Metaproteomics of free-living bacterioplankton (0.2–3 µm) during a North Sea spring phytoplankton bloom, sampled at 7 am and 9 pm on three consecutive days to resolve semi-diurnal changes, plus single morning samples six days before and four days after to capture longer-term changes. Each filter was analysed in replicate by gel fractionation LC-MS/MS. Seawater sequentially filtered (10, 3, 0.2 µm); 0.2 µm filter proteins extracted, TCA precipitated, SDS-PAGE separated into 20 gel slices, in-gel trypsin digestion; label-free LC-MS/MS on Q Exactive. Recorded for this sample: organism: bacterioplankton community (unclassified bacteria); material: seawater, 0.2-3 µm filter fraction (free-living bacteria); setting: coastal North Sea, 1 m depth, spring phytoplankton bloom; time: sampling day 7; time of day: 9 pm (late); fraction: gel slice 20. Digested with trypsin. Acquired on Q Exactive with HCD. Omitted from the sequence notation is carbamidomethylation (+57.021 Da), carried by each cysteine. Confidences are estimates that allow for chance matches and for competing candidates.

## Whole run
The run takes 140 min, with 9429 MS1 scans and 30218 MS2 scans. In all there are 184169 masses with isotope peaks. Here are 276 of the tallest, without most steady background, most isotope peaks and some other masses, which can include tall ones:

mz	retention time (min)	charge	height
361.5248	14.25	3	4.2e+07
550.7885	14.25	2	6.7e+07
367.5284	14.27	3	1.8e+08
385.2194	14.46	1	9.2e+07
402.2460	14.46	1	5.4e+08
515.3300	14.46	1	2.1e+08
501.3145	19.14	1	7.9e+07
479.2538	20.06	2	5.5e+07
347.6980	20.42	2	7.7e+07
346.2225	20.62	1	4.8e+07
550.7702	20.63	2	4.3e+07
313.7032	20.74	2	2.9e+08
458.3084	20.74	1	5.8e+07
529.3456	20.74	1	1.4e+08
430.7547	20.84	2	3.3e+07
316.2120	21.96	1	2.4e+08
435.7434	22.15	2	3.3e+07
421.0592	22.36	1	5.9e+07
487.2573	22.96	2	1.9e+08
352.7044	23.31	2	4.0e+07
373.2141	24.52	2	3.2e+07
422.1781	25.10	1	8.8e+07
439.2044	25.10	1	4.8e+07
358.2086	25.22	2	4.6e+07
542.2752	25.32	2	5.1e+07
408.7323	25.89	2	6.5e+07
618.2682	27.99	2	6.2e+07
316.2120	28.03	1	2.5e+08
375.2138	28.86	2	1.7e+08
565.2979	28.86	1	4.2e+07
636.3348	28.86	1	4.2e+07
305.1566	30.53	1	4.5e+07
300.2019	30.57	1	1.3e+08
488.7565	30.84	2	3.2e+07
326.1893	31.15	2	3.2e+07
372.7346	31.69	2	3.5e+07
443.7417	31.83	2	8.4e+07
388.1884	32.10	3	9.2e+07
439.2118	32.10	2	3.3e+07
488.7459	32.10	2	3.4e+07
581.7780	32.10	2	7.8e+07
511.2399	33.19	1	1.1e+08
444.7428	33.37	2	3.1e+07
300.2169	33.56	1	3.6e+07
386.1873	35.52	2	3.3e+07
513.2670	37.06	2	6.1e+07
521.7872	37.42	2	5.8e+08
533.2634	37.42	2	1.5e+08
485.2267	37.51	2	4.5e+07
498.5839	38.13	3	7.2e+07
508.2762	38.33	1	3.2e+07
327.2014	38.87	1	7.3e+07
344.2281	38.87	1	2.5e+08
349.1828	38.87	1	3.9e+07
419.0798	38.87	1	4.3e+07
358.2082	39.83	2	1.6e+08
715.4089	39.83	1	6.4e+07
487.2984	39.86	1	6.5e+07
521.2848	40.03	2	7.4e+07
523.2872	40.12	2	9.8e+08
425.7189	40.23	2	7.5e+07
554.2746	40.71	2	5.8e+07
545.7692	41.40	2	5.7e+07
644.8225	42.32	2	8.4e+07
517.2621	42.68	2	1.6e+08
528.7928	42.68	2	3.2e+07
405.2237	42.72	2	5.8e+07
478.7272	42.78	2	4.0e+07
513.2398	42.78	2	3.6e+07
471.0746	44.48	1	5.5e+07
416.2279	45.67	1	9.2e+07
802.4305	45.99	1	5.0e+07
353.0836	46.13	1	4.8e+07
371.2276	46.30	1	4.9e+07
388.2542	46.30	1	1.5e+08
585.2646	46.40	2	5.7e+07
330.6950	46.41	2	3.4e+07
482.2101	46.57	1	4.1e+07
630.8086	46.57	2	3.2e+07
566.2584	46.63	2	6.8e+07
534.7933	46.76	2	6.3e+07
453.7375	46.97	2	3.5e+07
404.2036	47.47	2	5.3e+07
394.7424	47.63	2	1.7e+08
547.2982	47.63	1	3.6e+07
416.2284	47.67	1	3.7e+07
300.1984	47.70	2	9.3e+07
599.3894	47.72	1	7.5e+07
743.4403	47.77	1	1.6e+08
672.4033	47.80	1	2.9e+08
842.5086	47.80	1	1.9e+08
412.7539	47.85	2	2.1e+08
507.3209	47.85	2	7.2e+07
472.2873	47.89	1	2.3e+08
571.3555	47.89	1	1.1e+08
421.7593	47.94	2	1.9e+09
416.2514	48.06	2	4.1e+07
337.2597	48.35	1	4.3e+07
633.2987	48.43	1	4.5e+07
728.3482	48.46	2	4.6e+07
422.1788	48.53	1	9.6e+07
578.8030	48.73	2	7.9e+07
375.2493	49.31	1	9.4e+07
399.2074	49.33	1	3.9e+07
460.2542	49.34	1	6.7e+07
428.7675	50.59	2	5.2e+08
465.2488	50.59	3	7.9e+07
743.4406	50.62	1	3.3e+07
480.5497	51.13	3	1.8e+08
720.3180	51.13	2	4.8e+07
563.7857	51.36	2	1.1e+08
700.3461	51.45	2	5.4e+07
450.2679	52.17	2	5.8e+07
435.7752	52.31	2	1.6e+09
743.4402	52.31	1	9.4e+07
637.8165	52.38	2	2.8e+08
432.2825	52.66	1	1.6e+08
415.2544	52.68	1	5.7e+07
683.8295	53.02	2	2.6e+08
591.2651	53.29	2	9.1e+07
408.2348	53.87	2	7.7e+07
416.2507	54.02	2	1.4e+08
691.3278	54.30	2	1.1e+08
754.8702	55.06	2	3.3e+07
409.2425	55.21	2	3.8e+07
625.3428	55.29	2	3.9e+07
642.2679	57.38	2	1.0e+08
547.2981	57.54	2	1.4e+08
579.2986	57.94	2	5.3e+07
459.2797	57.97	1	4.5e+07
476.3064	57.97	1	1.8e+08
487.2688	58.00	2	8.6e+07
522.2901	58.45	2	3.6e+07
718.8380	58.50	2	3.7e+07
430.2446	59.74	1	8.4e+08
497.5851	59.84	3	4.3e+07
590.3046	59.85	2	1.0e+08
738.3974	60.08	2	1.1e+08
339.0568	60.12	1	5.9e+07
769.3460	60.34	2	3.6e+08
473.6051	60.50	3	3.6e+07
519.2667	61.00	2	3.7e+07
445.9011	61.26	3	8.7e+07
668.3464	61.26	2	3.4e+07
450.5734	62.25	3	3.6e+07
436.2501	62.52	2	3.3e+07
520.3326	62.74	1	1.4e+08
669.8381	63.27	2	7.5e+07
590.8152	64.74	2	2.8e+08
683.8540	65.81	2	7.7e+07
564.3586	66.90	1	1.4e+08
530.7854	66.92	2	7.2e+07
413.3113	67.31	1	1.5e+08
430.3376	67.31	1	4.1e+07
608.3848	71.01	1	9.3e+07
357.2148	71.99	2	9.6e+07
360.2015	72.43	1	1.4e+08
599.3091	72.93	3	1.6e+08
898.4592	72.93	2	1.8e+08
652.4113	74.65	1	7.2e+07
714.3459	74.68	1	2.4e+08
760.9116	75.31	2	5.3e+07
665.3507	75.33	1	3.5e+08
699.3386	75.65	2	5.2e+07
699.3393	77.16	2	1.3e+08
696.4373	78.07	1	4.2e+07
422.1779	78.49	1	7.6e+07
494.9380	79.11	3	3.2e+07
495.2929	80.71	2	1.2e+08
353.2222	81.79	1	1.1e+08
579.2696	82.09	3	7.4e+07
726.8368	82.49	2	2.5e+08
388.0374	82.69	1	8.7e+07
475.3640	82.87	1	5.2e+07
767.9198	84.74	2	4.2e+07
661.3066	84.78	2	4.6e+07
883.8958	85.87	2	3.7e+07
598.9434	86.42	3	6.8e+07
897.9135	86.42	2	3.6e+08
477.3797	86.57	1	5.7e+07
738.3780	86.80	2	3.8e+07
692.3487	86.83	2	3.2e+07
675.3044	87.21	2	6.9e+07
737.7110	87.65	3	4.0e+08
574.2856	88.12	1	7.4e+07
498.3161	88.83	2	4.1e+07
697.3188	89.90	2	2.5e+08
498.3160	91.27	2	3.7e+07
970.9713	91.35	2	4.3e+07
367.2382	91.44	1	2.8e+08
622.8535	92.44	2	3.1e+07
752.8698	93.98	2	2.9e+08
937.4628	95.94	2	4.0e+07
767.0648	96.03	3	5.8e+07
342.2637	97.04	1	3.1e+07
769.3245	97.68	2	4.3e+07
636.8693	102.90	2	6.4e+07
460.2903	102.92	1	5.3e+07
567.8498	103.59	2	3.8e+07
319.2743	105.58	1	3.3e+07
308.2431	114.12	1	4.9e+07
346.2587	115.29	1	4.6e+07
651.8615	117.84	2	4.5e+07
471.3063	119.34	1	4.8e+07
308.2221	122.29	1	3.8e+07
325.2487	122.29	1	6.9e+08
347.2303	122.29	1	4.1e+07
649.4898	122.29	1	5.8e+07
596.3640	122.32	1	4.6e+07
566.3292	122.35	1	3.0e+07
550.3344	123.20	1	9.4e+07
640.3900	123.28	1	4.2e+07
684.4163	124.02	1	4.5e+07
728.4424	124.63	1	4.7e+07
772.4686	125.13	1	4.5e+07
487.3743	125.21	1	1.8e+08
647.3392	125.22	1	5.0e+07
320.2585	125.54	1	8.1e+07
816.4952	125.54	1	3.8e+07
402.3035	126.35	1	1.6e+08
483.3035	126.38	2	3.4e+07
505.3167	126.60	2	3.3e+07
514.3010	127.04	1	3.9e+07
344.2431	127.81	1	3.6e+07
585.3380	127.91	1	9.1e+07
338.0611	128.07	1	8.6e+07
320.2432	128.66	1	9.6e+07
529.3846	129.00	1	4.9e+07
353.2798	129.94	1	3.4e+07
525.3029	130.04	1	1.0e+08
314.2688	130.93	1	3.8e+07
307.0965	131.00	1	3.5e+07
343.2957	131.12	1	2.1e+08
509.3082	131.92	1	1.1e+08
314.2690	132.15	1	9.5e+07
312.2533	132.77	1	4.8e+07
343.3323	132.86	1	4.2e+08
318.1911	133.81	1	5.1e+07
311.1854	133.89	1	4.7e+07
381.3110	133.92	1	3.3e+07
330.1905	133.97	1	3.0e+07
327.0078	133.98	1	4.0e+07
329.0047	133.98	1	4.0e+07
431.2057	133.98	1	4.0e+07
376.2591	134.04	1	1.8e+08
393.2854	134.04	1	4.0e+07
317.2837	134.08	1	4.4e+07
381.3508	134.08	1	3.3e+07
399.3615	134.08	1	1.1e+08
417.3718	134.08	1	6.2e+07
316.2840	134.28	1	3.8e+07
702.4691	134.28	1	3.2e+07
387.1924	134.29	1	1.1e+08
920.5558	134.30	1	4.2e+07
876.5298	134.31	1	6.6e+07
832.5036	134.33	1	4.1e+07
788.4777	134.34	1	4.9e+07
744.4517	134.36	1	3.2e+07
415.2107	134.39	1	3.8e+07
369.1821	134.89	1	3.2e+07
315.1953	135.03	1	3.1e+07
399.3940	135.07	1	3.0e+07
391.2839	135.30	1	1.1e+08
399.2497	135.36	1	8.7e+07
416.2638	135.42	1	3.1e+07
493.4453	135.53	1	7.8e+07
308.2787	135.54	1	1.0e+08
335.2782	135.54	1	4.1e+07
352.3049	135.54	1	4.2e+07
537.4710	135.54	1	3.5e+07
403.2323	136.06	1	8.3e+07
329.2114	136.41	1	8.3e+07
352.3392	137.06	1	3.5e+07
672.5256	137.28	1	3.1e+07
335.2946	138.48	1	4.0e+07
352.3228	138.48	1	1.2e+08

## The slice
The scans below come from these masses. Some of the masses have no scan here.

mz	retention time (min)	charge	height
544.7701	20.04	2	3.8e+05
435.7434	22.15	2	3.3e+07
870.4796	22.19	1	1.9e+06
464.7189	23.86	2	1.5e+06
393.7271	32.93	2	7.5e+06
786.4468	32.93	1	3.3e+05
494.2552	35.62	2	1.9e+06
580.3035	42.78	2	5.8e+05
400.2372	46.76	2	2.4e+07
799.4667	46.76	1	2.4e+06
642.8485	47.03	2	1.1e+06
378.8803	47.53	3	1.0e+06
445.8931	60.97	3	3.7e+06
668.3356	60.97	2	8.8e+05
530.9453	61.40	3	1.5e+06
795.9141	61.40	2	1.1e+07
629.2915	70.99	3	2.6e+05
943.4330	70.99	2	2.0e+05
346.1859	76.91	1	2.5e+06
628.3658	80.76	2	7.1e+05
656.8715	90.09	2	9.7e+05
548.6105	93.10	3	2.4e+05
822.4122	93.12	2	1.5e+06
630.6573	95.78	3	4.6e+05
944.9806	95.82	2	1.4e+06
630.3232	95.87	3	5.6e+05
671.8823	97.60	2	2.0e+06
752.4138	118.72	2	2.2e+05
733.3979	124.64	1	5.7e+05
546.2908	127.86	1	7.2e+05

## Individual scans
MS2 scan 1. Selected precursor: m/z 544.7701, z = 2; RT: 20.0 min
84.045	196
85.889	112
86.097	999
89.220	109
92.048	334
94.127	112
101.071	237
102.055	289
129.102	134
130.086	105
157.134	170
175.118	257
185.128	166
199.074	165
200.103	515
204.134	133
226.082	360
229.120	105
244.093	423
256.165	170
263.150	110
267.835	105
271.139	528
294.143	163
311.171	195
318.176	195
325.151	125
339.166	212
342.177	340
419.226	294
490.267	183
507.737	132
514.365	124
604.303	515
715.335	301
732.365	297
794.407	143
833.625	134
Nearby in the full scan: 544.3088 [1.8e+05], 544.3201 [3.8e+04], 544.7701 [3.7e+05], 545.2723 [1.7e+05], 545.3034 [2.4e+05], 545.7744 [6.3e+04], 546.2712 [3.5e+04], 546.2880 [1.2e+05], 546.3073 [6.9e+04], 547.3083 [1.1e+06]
Explained peaks: {"86.097": "imm L/I", "604.303": "y6", "244.093": "b2", "226.082": "b2-H2O", "715.335": "y7-NH3", "732.365": "y7", "419.226": "y4", "102.055": "a1", "101.071": "imm Q", "339.166": "b3-H2O", "84.045": "imm E-H2O", "318.176": "y3", "490.267": "y5", "294.143": "y6-NH3^2+", "129.102": "y1-H2O", "204.134": "y2", "130.086": "y1-NH3"}
Rank 1: ENIQNATNGK
Probability correct: 0.99

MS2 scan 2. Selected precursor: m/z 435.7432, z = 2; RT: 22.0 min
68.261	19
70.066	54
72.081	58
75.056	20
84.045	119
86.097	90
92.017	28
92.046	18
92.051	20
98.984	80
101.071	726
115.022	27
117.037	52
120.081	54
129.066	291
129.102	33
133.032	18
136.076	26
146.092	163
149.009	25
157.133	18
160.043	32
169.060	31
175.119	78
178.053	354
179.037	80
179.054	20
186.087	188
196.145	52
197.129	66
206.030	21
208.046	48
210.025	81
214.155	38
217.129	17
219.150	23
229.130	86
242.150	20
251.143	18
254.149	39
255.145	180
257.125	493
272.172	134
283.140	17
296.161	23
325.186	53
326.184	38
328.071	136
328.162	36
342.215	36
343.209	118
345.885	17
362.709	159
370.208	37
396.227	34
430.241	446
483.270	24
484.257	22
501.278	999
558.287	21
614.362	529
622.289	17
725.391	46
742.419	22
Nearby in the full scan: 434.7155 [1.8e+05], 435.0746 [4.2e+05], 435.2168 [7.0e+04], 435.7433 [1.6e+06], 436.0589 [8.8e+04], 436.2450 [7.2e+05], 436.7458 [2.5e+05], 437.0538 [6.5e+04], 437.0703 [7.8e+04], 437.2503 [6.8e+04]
Explained peaks: {"501.278": "y5", "101.071": "a2", "614.362": "y6", "257.125": "b3", "430.241": "y4", "129.066": "b2", "186.087": "internal-GQ", "255.145": "y2-NH3", "362.709": "y7-H2O^2+", "272.172": "y2", "84.045": "imm Q-NH3", "343.209": "y3", "86.097": "imm L/I", "229.130": "a3", "175.119": "y1", "70.066": "imm P", "725.391": "y7-NH3", "326.184": "y3-NH3", "214.155": "internal-QI-CO", "370.208": "b4", "342.215": "a4", "483.270": "y5-H2O", "742.419": "y7", "242.150": "internal-QI", "251.143": "y5^2+"}
Rank 1: AGQIASAPR
Probability correct: 0.99

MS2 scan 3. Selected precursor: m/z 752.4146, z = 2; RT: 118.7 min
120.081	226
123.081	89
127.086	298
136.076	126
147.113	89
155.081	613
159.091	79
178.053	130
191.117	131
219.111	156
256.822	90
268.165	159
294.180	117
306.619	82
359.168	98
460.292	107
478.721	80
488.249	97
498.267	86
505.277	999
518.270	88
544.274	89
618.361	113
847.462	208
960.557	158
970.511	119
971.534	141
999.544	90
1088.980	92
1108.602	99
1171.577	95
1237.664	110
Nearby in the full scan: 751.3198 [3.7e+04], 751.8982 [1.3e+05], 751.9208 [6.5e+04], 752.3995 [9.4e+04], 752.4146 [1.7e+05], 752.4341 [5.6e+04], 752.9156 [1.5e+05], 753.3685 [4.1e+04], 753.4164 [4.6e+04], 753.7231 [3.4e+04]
Explained peaks: {"505.277": "y4", "155.081": "b2", "127.086": "a2", "120.081": "imm F", "847.462": "y7", "268.165": "b3", "960.557": "y8", "294.180": "y2", "618.361": "y5", "359.168": "internal-PNF", "488.249": "y4-NH3", "999.544": "b9", "147.113": "y1", "544.274": "b5"}
Rank 1: GPIEFITQIPNFK
Probability correct: 0.99

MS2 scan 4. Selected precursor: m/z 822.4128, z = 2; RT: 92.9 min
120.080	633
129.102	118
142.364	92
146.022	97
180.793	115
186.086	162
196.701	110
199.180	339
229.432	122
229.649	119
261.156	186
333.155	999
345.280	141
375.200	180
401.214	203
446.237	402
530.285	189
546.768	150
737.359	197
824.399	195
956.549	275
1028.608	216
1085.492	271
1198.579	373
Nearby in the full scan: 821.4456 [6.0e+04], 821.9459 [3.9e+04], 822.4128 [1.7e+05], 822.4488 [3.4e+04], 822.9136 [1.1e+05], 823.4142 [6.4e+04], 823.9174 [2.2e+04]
Explained peaks: {"333.155": "b3", "120.080": "imm F", "446.237": "b4", "1198.579": "b11", "1085.492": "y10", "737.359": "y7", "824.399": "y8", "261.156": "y2", "375.200": "y3", "186.086": "b2", "129.102": "y1-H2O"}
Rank 1: NAFILFNSGAYANNK
Probability correct: 0.99

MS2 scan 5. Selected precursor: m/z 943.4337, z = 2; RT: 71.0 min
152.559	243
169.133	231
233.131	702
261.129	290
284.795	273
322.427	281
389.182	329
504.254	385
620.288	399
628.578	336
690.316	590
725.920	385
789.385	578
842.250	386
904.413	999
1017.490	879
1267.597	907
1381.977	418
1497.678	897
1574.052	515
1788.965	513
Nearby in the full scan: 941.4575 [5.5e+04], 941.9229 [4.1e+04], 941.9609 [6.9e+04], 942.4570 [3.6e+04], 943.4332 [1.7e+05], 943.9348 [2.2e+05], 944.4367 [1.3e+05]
Explained peaks: {"904.413": "y9", "1267.597": "b11", "1497.678": "y14", "1017.490": "y10", "233.131": "a2", "690.316": "y7", "789.385": "y8", "504.254": "y5", "389.182": "b3", "261.129": "b2"}
Rank 1: M[+15.9949]IQTQ[+0.9840]SYLDVADNSGAR
Probability correct: 0.90

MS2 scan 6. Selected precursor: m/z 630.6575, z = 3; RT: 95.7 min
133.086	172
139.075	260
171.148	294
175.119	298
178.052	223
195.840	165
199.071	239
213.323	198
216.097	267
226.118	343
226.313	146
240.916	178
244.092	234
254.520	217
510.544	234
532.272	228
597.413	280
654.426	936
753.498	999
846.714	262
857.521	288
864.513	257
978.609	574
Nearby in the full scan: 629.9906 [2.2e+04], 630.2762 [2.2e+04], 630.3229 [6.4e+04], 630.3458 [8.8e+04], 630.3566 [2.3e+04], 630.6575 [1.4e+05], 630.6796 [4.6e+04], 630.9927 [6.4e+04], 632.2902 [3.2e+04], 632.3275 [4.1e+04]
Explained peaks: {"753.498": "y7", "654.426": "y6", "978.609": "y9", "226.118": "internal-PQ", "175.119": "y1", "597.413": "y5", "216.097": "a2", "244.092": "b2"}
Rank 1: NEGADYFNPQVGPVILR as its M+1 isotope
Probability correct: 0.90

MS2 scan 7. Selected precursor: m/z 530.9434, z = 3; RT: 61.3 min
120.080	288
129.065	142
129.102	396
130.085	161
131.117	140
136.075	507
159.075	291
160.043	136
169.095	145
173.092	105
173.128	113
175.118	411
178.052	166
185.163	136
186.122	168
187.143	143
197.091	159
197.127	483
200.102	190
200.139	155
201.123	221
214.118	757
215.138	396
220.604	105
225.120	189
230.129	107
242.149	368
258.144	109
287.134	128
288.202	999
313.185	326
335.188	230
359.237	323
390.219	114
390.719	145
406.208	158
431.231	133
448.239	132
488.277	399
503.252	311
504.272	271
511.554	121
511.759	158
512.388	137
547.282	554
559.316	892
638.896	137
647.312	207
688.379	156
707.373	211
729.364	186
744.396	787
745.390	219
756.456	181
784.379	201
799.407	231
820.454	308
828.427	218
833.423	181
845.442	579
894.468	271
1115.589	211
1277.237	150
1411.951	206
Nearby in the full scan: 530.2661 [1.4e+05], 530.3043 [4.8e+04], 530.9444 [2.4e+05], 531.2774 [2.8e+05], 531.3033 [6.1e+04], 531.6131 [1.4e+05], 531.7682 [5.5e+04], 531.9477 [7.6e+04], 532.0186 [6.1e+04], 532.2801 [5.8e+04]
Explained peaks: {"288.202": "y2", "559.316": "y5", "744.396": "y7", "214.118": "b2", "845.442": "y8", "136.075": "imm Y", "175.118": "y1", "488.277": "y4", "313.185": "b3", "359.237": "y3", "159.075": "internal-TG", "335.188": "y6-H2O^2+", "201.123": "internal-VT", "647.312": "b7", "200.102": "internal-QA", "186.122": "a2", "197.091": "b2-NH3", "287.134": "internal-TGQ", "173.128": "internal-VT-CO", "258.144": "internal-GVT"}
Rank 1: VNVYGGGVTGQAEAIR
Probability correct: 0.99

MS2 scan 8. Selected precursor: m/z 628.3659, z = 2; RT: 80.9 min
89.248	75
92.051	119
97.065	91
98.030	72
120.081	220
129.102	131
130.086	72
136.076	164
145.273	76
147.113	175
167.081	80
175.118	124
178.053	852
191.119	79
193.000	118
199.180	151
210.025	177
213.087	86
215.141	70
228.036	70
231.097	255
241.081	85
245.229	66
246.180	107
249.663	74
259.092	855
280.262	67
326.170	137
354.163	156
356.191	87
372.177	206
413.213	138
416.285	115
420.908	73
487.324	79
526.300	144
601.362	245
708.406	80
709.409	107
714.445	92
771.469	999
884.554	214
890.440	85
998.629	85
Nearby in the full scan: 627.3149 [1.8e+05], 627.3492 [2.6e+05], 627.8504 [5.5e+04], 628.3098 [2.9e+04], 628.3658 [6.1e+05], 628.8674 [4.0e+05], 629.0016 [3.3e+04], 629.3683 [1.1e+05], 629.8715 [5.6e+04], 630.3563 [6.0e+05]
Explained peaks: {"771.469": "y8", "259.092": "b2", "231.097": "a2", "601.362": "y6", "884.554": "y9", "372.177": "b3", "147.113": "y1", "354.163": "b3-H2O", "129.102": "y1-H2O", "416.285": "y4", "246.180": "y2", "714.445": "y7", "356.191": "internal-GINA", "241.081": "b2-H2O", "487.324": "y5", "130.086": "y1-NH3"}
Rank 1: EELIGINAGIVK
Probability correct: 0.99

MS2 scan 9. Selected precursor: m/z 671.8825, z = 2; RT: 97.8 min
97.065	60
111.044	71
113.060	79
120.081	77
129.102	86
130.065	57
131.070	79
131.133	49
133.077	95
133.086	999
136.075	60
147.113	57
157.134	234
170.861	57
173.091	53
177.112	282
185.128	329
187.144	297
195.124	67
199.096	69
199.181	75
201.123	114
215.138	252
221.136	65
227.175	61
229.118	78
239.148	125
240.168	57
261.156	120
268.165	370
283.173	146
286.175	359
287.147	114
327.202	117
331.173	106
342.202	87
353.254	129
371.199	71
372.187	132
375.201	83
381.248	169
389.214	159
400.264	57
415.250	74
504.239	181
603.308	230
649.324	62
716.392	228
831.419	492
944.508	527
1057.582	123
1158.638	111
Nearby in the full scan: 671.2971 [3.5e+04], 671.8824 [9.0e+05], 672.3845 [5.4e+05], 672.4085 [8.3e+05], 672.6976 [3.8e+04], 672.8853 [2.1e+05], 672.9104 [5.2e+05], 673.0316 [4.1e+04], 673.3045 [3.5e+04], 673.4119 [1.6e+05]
Explained peaks: {"944.508": "y8", "831.419": "y7", "268.165": "b3-H2O", "286.175": "b3", "185.128": "b2", "187.144": "internal-TI-CO", "215.138": "internal-TI", "157.134": "a2", "603.308": "y5", "716.392": "y6", "504.239": "y4", "381.248": "b4-H2O", "389.214": "y3", "372.187": "y3-NH3", "1057.582": "y9", "261.156": "y2", "201.123": "internal-ID-CO", "1158.638": "y10", "342.202": "internal-IID", "129.102": "y1-H2O", "229.118": "internal-ID", "199.181": "internal-II-CO", "227.175": "internal-II", "147.113": "y1", "173.091": "internal-AT"}
Rank 1: LATIIDIVDQNK
Probability correct: 0.99

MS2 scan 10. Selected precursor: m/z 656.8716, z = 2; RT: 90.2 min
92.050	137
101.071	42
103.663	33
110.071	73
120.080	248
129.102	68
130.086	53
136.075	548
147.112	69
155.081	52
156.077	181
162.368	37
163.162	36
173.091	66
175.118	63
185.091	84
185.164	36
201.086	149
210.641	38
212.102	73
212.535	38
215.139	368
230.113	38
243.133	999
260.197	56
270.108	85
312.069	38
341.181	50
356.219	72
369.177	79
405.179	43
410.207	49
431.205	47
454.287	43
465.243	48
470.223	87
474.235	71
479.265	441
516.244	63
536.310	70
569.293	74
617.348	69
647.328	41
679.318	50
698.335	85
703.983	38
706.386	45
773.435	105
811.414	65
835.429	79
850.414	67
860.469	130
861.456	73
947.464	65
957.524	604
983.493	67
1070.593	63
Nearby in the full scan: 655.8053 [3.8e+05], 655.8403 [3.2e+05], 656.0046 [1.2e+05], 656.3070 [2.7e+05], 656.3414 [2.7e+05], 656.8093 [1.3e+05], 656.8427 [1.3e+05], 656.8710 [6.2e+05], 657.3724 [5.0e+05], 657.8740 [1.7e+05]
Explained peaks: {"243.133": "b2", "957.524": "y9", "479.265": "y9^2+", "215.139": "a2", "860.469": "y8", "773.435": "y7", "470.223": "internal-PSGVE", "185.091": "internal-PS", "569.293": "internal-PSGVEV", "356.219": "b3", "617.348": "y5", "147.112": "y1", "129.102": "y1-H2O", "260.197": "y2", "130.086": "y1-NH3", "341.181": "internal-PSGV"}
Rank 1: LELPSGVEVEIK
Probability correct: 0.99

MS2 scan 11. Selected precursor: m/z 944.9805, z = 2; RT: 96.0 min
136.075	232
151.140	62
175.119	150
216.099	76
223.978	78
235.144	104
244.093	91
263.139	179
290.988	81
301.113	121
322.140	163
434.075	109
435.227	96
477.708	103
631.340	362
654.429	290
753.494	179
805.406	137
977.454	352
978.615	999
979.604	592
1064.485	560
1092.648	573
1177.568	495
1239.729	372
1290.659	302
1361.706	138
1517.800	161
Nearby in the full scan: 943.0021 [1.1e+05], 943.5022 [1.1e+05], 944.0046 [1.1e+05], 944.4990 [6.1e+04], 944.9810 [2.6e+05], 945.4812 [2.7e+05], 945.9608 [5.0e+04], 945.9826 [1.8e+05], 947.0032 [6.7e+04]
Explained peaks: {"978.615": "y9", "1092.648": "y10", "1239.729": "y11", "654.429": "y6", "136.075": "imm Y", "753.494": "y7", "1517.800": "y13", "175.119": "y1", "301.113": "b3", "244.093": "b2", "216.099": "a2"}
Rank 1: NEGADYFNPQVGPVILR
Probability correct: 0.99

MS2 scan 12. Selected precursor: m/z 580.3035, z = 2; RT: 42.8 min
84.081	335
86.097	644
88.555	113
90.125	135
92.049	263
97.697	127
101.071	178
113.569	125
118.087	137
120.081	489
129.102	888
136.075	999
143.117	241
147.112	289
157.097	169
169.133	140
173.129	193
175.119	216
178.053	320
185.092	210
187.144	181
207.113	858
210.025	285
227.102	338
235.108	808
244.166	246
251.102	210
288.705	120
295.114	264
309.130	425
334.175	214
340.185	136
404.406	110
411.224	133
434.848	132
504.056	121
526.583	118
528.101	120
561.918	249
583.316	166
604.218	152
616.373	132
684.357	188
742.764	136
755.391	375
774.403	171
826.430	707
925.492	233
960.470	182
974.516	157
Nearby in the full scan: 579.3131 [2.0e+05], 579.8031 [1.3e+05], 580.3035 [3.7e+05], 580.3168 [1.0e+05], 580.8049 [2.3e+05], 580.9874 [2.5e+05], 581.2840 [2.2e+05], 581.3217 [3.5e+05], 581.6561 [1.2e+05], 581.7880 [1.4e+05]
Explained peaks: {"136.075": "imm Y", "129.102": "y1-H2O", "207.113": "a2", "235.108": "b2", "826.430": "y8", "755.391": "y7", "84.081": "imm K-NH3", "147.112": "y1", "925.492": "y9", "334.175": "b3", "684.357": "y6", "583.316": "y5", "411.224": "y3"}
Rank 1: AYVAATATYTK
Probability correct: 0.99

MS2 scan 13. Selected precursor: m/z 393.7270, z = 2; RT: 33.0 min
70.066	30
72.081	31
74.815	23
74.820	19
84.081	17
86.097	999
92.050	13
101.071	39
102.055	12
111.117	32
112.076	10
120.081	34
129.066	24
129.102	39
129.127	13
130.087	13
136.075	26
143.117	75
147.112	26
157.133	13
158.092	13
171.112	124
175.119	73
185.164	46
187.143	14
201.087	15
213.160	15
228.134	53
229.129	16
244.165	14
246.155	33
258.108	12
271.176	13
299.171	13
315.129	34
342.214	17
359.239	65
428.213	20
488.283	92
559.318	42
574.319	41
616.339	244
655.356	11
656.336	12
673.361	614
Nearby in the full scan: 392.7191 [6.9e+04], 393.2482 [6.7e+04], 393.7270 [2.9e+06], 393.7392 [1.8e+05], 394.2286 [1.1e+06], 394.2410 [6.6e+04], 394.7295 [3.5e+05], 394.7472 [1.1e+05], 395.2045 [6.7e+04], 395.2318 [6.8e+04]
Explained peaks: {"86.097": "imm L/I", "673.361": "y7", "616.339": "y6", "171.112": "b2", "488.283": "y4", "143.117": "a2", "175.119": "y1", "359.239": "y3", "228.134": "b3", "559.318": "y5", "101.071": "internal-GA-CO", "315.129": "internal-GGAE", "246.155": "y2", "129.066": "internal-GA", "428.213": "b5", "342.214": "y3-NH3", "229.129": "y2-NH3", "201.087": "internal-AE", "158.092": "y1-NH3", "299.171": "b4", "271.176": "a4", "102.055": "imm E", "656.336": "y7-NH3", "258.108": "internal-GAE", "655.356": "y7-H2O"}
Rank 1: LGGAEIAR
Probability correct: 0.95

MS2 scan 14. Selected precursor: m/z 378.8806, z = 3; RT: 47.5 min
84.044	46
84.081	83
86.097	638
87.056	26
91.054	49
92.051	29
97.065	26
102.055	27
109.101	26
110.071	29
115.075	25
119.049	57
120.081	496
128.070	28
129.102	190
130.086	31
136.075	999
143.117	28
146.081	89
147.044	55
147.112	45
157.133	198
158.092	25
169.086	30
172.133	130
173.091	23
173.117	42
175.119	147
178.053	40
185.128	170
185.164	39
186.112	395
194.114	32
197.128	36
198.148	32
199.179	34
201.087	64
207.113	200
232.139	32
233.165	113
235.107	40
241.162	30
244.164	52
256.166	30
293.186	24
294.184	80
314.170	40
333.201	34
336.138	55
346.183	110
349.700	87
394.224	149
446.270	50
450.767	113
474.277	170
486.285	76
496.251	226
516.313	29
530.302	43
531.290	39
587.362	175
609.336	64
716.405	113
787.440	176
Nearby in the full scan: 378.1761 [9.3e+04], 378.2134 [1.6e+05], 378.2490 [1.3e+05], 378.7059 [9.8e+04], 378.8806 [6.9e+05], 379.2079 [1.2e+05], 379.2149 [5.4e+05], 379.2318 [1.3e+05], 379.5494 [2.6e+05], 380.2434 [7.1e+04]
Explained peaks: {"136.075": "imm Y", "86.097": "imm L/I", "207.113": "a2", "157.133": "internal-AL-CO", "787.440": "y7", "587.362": "y5", "185.128": "internal-AL", "394.224": "y7^2+", "175.119": "y1", "450.767": "y8^2+", "716.405": "y6", "346.183": "y3", "349.700": "y6-H2O^2+", "294.184": "y5^2+", "486.285": "y9^2+", "201.087": "internal-AE", "84.044": "imm E-H2O", "235.107": "b2", "314.170": "internal-LAE", "232.139": "y2", "256.166": "internal-ALA", "102.055": "imm E", "87.056": "imm N", "158.092": "y1-NH3", "173.091": "internal-AE-CO"}
Rank 1: YALAEVK[+14.0157]NGR
Probability correct: 0.25
Next best: YALAE[+14.0157]VKNGR (prob. 0.10); something else (prob. 0.65)

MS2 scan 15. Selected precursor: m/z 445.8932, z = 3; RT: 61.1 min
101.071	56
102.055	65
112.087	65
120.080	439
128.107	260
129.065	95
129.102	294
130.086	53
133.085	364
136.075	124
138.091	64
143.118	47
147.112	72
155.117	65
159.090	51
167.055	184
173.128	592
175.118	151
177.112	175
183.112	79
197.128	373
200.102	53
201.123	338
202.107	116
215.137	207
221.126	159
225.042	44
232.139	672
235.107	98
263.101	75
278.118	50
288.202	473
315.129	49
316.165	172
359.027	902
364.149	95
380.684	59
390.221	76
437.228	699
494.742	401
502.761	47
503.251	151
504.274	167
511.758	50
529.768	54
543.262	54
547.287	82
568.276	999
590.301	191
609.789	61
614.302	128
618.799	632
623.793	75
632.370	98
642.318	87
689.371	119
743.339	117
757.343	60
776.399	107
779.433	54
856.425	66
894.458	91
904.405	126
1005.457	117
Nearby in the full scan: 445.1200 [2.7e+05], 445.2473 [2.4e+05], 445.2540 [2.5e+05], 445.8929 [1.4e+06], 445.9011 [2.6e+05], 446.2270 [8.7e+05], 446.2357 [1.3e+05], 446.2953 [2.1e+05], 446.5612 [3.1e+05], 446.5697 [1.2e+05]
Explained peaks: {"568.276": "y10^2+", "437.228": "y8^2+", "232.139": "y2", "618.799": "y11^2+", "173.128": "a2", "120.080": "imm F", "494.742": "y9^2+", "201.123": "b2", "316.165": "y6^2+", "175.118": "y1", "614.302": "y6-NH3", "743.339": "y7-NH3", "235.107": "internal-FD-CO", "129.065": "internal-AG", "364.149": "internal-TFD", "183.112": "b2-H2O", "263.101": "internal-FD", "856.425": "y8-NH3", "112.087": "imm R-NH3", "102.055": "imm E", "609.789": "y11-H2O^2+", "380.684": "y7^2+", "101.071": "internal-AG-CO", "543.262": "y5-NH3"}
Rank 1: VTFDIEAGRDGR
Probability correct: 0.99
Likely also present: EIAQDFKTDLR (3+, m/z 445.90): y2 288.202, y4 504.274, y5 632.370, y6 779.433, y7 894.458

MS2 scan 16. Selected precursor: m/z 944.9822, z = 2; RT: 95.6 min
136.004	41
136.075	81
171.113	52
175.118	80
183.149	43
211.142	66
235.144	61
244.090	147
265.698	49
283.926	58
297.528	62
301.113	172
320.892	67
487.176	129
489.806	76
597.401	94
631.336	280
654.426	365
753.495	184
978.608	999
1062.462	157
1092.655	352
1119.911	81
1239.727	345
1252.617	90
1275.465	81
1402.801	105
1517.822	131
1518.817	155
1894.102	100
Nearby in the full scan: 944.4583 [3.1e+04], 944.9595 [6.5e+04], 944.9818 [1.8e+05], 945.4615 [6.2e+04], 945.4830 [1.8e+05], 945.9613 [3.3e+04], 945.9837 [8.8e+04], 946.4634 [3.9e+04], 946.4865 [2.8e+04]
The same precursor as scan 11 and at about the same time. Shared peaks include scan 11's b3, y1, y6, y7, y9, y10, y11 and y13.
Explained peaks: {"978.608": "y9", "654.426": "y6", "1092.655": "y10", "1239.727": "y11", "753.495": "y7", "301.113": "b3", "1518.817": "y13 isotope", "244.090": "b2", "1517.822": "y13", "487.176": "b5", "597.401": "y5", "136.075": "imm Y", "175.118": "y1", "489.806": "y9^2+"}
Rank 1: NEGADYFNPQVGPVILR
Probability correct: 0.99

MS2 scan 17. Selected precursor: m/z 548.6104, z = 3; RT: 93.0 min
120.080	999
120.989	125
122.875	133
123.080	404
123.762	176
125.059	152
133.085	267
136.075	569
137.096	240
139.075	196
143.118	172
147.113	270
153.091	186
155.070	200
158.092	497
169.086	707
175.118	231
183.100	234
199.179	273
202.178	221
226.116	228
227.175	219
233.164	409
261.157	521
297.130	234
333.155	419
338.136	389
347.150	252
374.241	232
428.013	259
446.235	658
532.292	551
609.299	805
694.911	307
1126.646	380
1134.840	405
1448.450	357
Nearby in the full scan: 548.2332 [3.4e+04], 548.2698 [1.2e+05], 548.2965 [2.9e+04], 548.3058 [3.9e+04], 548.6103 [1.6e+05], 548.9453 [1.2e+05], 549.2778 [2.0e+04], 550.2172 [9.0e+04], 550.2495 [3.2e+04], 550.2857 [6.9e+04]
Same neutral mass as scan 4, in a different charge state and at about the same time. The peaks in common include that scan's b3, b4 and y2.
Explained peaks: {"120.080": "imm F", "609.299": "y5", "446.235": "b4", "136.075": "imm Y", "261.157": "y2", "158.092": "a2", "333.155": "b3", "147.113": "y1", "374.241": "internal-FIL"}
Rank 1: NAFILFNSGAYANNK
Probability correct: 0.90

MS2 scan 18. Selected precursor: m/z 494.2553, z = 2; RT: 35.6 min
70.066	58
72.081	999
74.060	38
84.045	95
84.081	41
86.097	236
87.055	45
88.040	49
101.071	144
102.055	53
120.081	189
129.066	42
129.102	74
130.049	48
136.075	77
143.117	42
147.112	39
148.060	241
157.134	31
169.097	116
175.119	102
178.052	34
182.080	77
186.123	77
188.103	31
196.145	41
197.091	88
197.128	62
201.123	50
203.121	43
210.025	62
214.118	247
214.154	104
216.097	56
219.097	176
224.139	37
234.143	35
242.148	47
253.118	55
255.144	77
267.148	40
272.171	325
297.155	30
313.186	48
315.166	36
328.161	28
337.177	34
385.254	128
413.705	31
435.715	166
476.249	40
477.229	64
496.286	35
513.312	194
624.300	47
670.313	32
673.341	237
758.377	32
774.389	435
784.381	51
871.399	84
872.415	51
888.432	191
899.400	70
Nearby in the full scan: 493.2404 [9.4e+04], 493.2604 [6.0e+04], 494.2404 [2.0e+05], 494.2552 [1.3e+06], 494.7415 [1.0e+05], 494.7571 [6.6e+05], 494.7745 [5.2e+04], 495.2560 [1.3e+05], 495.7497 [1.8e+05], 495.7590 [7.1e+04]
Explained peaks: {"72.081": "imm V", "774.389": "y6", "272.171": "y2", "214.118": "b2", "673.341": "y5", "86.097": "imm L/I", "513.312": "y4", "888.432": "y7", "435.715": "y7-H2O^2+", "101.071": "imm Q", "385.254": "y3", "214.154": "internal-QL-CO", "175.119": "y1", "84.045": "imm Q-NH3", "197.091": "b2-NH3", "871.399": "y7-NH3", "186.123": "a2", "255.144": "y2-NH3", "70.066": "imm P", "216.097": "internal-NT", "242.148": "internal-QL", "87.055": "imm N", "74.060": "imm T", "315.166": "b3", "496.286": "y4-NH3", "337.177": "y5^2+", "188.103": "internal-NT-CO", "297.155": "b3-H2O"}
Rank 1: VNTCQLPR
Probability correct: 0.99

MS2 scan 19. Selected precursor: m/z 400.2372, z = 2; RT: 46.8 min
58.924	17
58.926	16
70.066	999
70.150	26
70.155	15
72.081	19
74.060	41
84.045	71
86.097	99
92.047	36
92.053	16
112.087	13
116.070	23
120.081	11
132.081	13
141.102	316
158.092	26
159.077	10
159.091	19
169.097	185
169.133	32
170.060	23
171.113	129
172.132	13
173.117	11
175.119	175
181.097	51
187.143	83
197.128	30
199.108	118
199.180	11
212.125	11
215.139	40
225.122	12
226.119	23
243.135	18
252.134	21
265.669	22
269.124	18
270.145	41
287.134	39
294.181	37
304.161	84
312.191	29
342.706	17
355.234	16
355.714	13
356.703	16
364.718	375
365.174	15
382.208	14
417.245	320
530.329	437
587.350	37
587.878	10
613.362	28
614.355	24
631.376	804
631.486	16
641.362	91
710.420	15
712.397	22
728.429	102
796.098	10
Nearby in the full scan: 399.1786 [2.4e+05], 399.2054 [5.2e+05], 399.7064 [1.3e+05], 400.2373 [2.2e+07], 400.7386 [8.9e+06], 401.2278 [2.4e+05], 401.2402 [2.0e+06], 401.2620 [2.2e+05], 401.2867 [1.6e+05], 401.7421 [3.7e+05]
Explained peaks: {"70.066": "imm P", "631.376": "y5", "530.329": "y4", "364.718": "y6^2+", "417.245": "y3", "141.102": "a2", "169.097": "b2", "175.119": "y1", "171.113": "internal-PT-CO", "199.108": "internal-PT", "728.429": "y6", "86.097": "imm L/I", "304.161": "y2", "187.143": "internal-TL-CO", "84.045": "imm E-H2O", "181.097": "internal-PT-H2O", "74.060": "imm T", "270.145": "b3", "215.139": "internal-TL", "287.134": "y2-NH3", "294.181": "internal-PTL-H2O", "197.128": "internal-TL-H2O", "312.191": "internal-PTL", "613.362": "y5-H2O", "158.092": "y1-NH3", "614.355": "y5-NH3", "265.669": "y4^2+", "252.134": "b3-H2O", "243.135": "internal-LE", "710.420": "y6-H2O", "112.087": "imm R-NH3", "355.714": "y6-H2O^2+", "225.122": "internal-LE-H2O"}
Rank 1: APTLLER
Probability correct: 0.95

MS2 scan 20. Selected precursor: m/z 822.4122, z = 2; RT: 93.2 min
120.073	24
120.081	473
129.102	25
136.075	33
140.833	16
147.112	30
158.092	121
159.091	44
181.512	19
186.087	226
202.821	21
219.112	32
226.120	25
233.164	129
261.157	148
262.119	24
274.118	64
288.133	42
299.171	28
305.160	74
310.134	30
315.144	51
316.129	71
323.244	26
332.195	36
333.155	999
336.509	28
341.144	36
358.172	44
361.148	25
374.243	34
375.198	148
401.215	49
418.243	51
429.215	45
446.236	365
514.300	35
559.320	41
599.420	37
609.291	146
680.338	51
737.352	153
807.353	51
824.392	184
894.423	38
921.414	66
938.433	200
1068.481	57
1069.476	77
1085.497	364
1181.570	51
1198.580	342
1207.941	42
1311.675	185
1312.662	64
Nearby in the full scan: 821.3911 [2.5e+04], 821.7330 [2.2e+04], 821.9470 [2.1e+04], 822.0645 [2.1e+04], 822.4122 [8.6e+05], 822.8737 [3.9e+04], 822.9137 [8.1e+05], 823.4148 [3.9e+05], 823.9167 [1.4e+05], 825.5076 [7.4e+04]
The same neutral mass as scan 17, in a different charge state and at about the same time. Recurring here: that scan's b3, b4, y1, y2 and y5.
Explained peaks: {"333.155": "b3", "120.081": "imm F", "446.236": "b4", "1085.497": "y10", "1198.580": "b11", "186.087": "b2", "938.433": "y9", "1311.675": "y12", "824.392": "y8", "737.352": "y7", "261.157": "y2", "375.198": "y3", "609.291": "y5", "158.092": "a2", "305.160": "a3", "316.129": "b3-NH3", "921.414": "y9-NH3", "1068.481": "y10-NH3", "1181.570": "b11-NH3", "315.144": "b3-H2O", "418.243": "a4", "807.353": "y8-NH3", "680.338": "y6", "429.215": "b4-NH3", "358.172": "y3-NH3", "559.320": "b5", "332.195": "internal-AFI", "374.243": "internal-FIL", "136.075": "imm Y", "219.112": "internal-AF", "147.112": "y1", "129.102": "y1-H2O", "262.119": "internal-FN"}
Rank 1: NAFILFNSGAYANNK
Probability correct: 0.99

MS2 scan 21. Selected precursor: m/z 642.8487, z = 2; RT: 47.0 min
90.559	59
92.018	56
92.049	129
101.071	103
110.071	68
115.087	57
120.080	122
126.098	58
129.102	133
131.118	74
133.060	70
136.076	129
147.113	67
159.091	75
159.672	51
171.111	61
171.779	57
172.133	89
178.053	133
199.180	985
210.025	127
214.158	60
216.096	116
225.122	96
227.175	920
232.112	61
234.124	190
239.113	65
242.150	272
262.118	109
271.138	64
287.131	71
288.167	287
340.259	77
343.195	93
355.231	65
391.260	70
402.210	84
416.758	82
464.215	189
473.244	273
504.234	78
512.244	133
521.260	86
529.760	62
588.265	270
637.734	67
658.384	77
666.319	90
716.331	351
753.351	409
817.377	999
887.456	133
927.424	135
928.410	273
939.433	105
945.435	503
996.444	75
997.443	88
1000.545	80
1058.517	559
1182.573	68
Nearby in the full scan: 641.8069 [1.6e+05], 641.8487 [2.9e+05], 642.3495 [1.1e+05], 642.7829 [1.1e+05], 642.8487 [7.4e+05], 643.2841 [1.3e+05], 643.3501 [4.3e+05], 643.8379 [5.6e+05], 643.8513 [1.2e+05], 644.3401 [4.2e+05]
Explained peaks: {"817.377": "y7", "199.180": "a2", "227.175": "b2", "1058.517": "y9", "945.435": "y8", "716.331": "y6", "928.410": "y8-NH3", "473.244": "y4", "242.150": "internal-IQ", "588.265": "y5", "464.215": "y8-H2O^2+", "927.424": "y8-H2O", "101.071": "imm Q", "343.195": "internal-IQT", "340.259": "b3", "355.231": "internal-IIQ", "529.760": "y9^2+"}
Rank 1: LIIQTQDSNPR
Probability correct: 0.99

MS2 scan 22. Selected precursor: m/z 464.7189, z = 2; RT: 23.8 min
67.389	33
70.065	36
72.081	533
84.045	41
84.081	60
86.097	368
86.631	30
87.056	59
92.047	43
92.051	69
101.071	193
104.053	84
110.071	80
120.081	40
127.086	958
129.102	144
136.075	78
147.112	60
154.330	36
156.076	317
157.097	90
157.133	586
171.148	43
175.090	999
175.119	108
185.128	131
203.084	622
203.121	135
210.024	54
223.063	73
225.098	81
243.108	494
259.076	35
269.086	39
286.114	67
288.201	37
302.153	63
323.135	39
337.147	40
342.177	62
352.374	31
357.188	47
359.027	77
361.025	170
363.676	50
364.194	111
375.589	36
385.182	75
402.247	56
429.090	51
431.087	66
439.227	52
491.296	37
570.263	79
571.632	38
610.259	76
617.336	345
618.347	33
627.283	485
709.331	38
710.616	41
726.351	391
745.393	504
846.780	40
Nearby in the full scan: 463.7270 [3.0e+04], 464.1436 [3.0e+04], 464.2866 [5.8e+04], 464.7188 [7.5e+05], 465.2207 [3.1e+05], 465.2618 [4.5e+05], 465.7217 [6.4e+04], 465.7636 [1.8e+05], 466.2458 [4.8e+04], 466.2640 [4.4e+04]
Explained peaks: {"175.090": "a2", "203.084": "b2", "72.081": "imm V", "243.108": "y2", "627.283": "y6", "726.351": "y7", "156.076": "y1", "129.102": "internal-VG-CO", "157.097": "internal-VG", "104.053": "imm M", "225.098": "y2-H2O", "110.071": "imm H", "570.263": "y5", "610.259": "y6-NH3", "385.182": "internal-VGNN", "286.114": "internal-GNN", "302.153": "b3", "342.177": "y3", "87.056": "imm N", "363.676": "y7^2+", "709.331": "y7-NH3"}
Rank 1: AMVGNNVSH
Probability correct: 0.99

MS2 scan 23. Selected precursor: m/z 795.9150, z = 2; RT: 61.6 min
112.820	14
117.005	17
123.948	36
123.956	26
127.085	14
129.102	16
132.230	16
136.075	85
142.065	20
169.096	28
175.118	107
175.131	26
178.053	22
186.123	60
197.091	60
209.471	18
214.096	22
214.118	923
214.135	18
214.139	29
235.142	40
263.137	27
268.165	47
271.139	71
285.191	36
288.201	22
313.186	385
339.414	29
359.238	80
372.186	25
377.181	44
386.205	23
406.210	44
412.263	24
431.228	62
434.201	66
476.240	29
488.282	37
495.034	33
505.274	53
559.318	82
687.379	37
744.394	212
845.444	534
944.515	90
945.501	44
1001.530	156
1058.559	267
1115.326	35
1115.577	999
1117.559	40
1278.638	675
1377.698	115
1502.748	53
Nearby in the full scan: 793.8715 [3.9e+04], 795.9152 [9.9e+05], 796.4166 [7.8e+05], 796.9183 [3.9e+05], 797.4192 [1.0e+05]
The same neutral mass as scan 7, at another charge and at about the same time. Shared peaks include scan 7's b3, y1, y2, y3, y4, y5, y7 and y8.
Explained peaks: {"1115.577": "y12", "214.118": "b2", "1278.638": "y13", "845.444": "y8", "313.186": "b3", "1058.559": "y11", "744.394": "y7", "1001.530": "y10", "1377.698": "y14", "175.118": "y1", "944.515": "y9", "136.075": "imm Y", "559.318": "y5", "359.238": "y3", "271.139": "internal-GGGV", "434.201": "internal-NVYG", "197.091": "b2-NH3", "186.123": "a2", "377.181": "internal-NVY", "235.142": "internal-VY-CO", "687.379": "y6", "488.282": "y4", "285.191": "a3", "263.137": "internal-VY", "386.205": "internal-VTGQ", "288.201": "y2"}
Rank 1: VNVYGGGVTGQAEAIR
Probability correct: 0.99

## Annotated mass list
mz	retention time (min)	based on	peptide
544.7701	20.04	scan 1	ENIQNATNGK
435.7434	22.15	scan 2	AGQIASAPR
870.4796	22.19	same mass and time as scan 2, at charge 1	AGQIASAPR
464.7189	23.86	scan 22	AMVGNNVSH
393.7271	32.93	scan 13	LGGAEIAR
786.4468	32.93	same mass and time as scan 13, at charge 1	LGGAEIAR
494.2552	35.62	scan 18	VNTCQLPR
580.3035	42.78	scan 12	AYVAATATYTK
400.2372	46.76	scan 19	APTLLER
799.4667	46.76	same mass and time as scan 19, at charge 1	APTLLER
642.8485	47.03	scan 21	LIIQTQDSNPR
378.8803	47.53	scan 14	YALAEVK[+14.0157]NGR (only a guess)
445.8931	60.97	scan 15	VTFDIEAGRDGR
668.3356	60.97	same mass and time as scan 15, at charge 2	VTFDIEAGRDGR
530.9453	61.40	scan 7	VNVYGGGVTGQAEAIR
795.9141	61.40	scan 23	VNVYGGGVTGQAEAIR
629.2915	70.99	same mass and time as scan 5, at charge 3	M[+15.9949]IQTQ[+0.9840]SYLDVADNSGAR
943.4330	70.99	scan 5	M[+15.9949]IQTQ[+0.9840]SYLDVADNSGAR
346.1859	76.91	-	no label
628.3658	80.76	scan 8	EELIGINAGIVK
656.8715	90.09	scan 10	LELPSGVEVEIK
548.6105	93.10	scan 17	NAFILFNSGAYANNK
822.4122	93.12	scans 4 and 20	NAFILFNSGAYANNK
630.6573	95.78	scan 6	NEGADYFNPQVGPVILR as its M+1 isotope
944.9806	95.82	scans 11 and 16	NEGADYFNPQVGPVILR
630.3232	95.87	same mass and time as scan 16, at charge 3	NEGADYFNPQVGPVILR
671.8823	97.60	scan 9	LATIIDIVDQNK
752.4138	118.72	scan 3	GPIEFITQIPNFK
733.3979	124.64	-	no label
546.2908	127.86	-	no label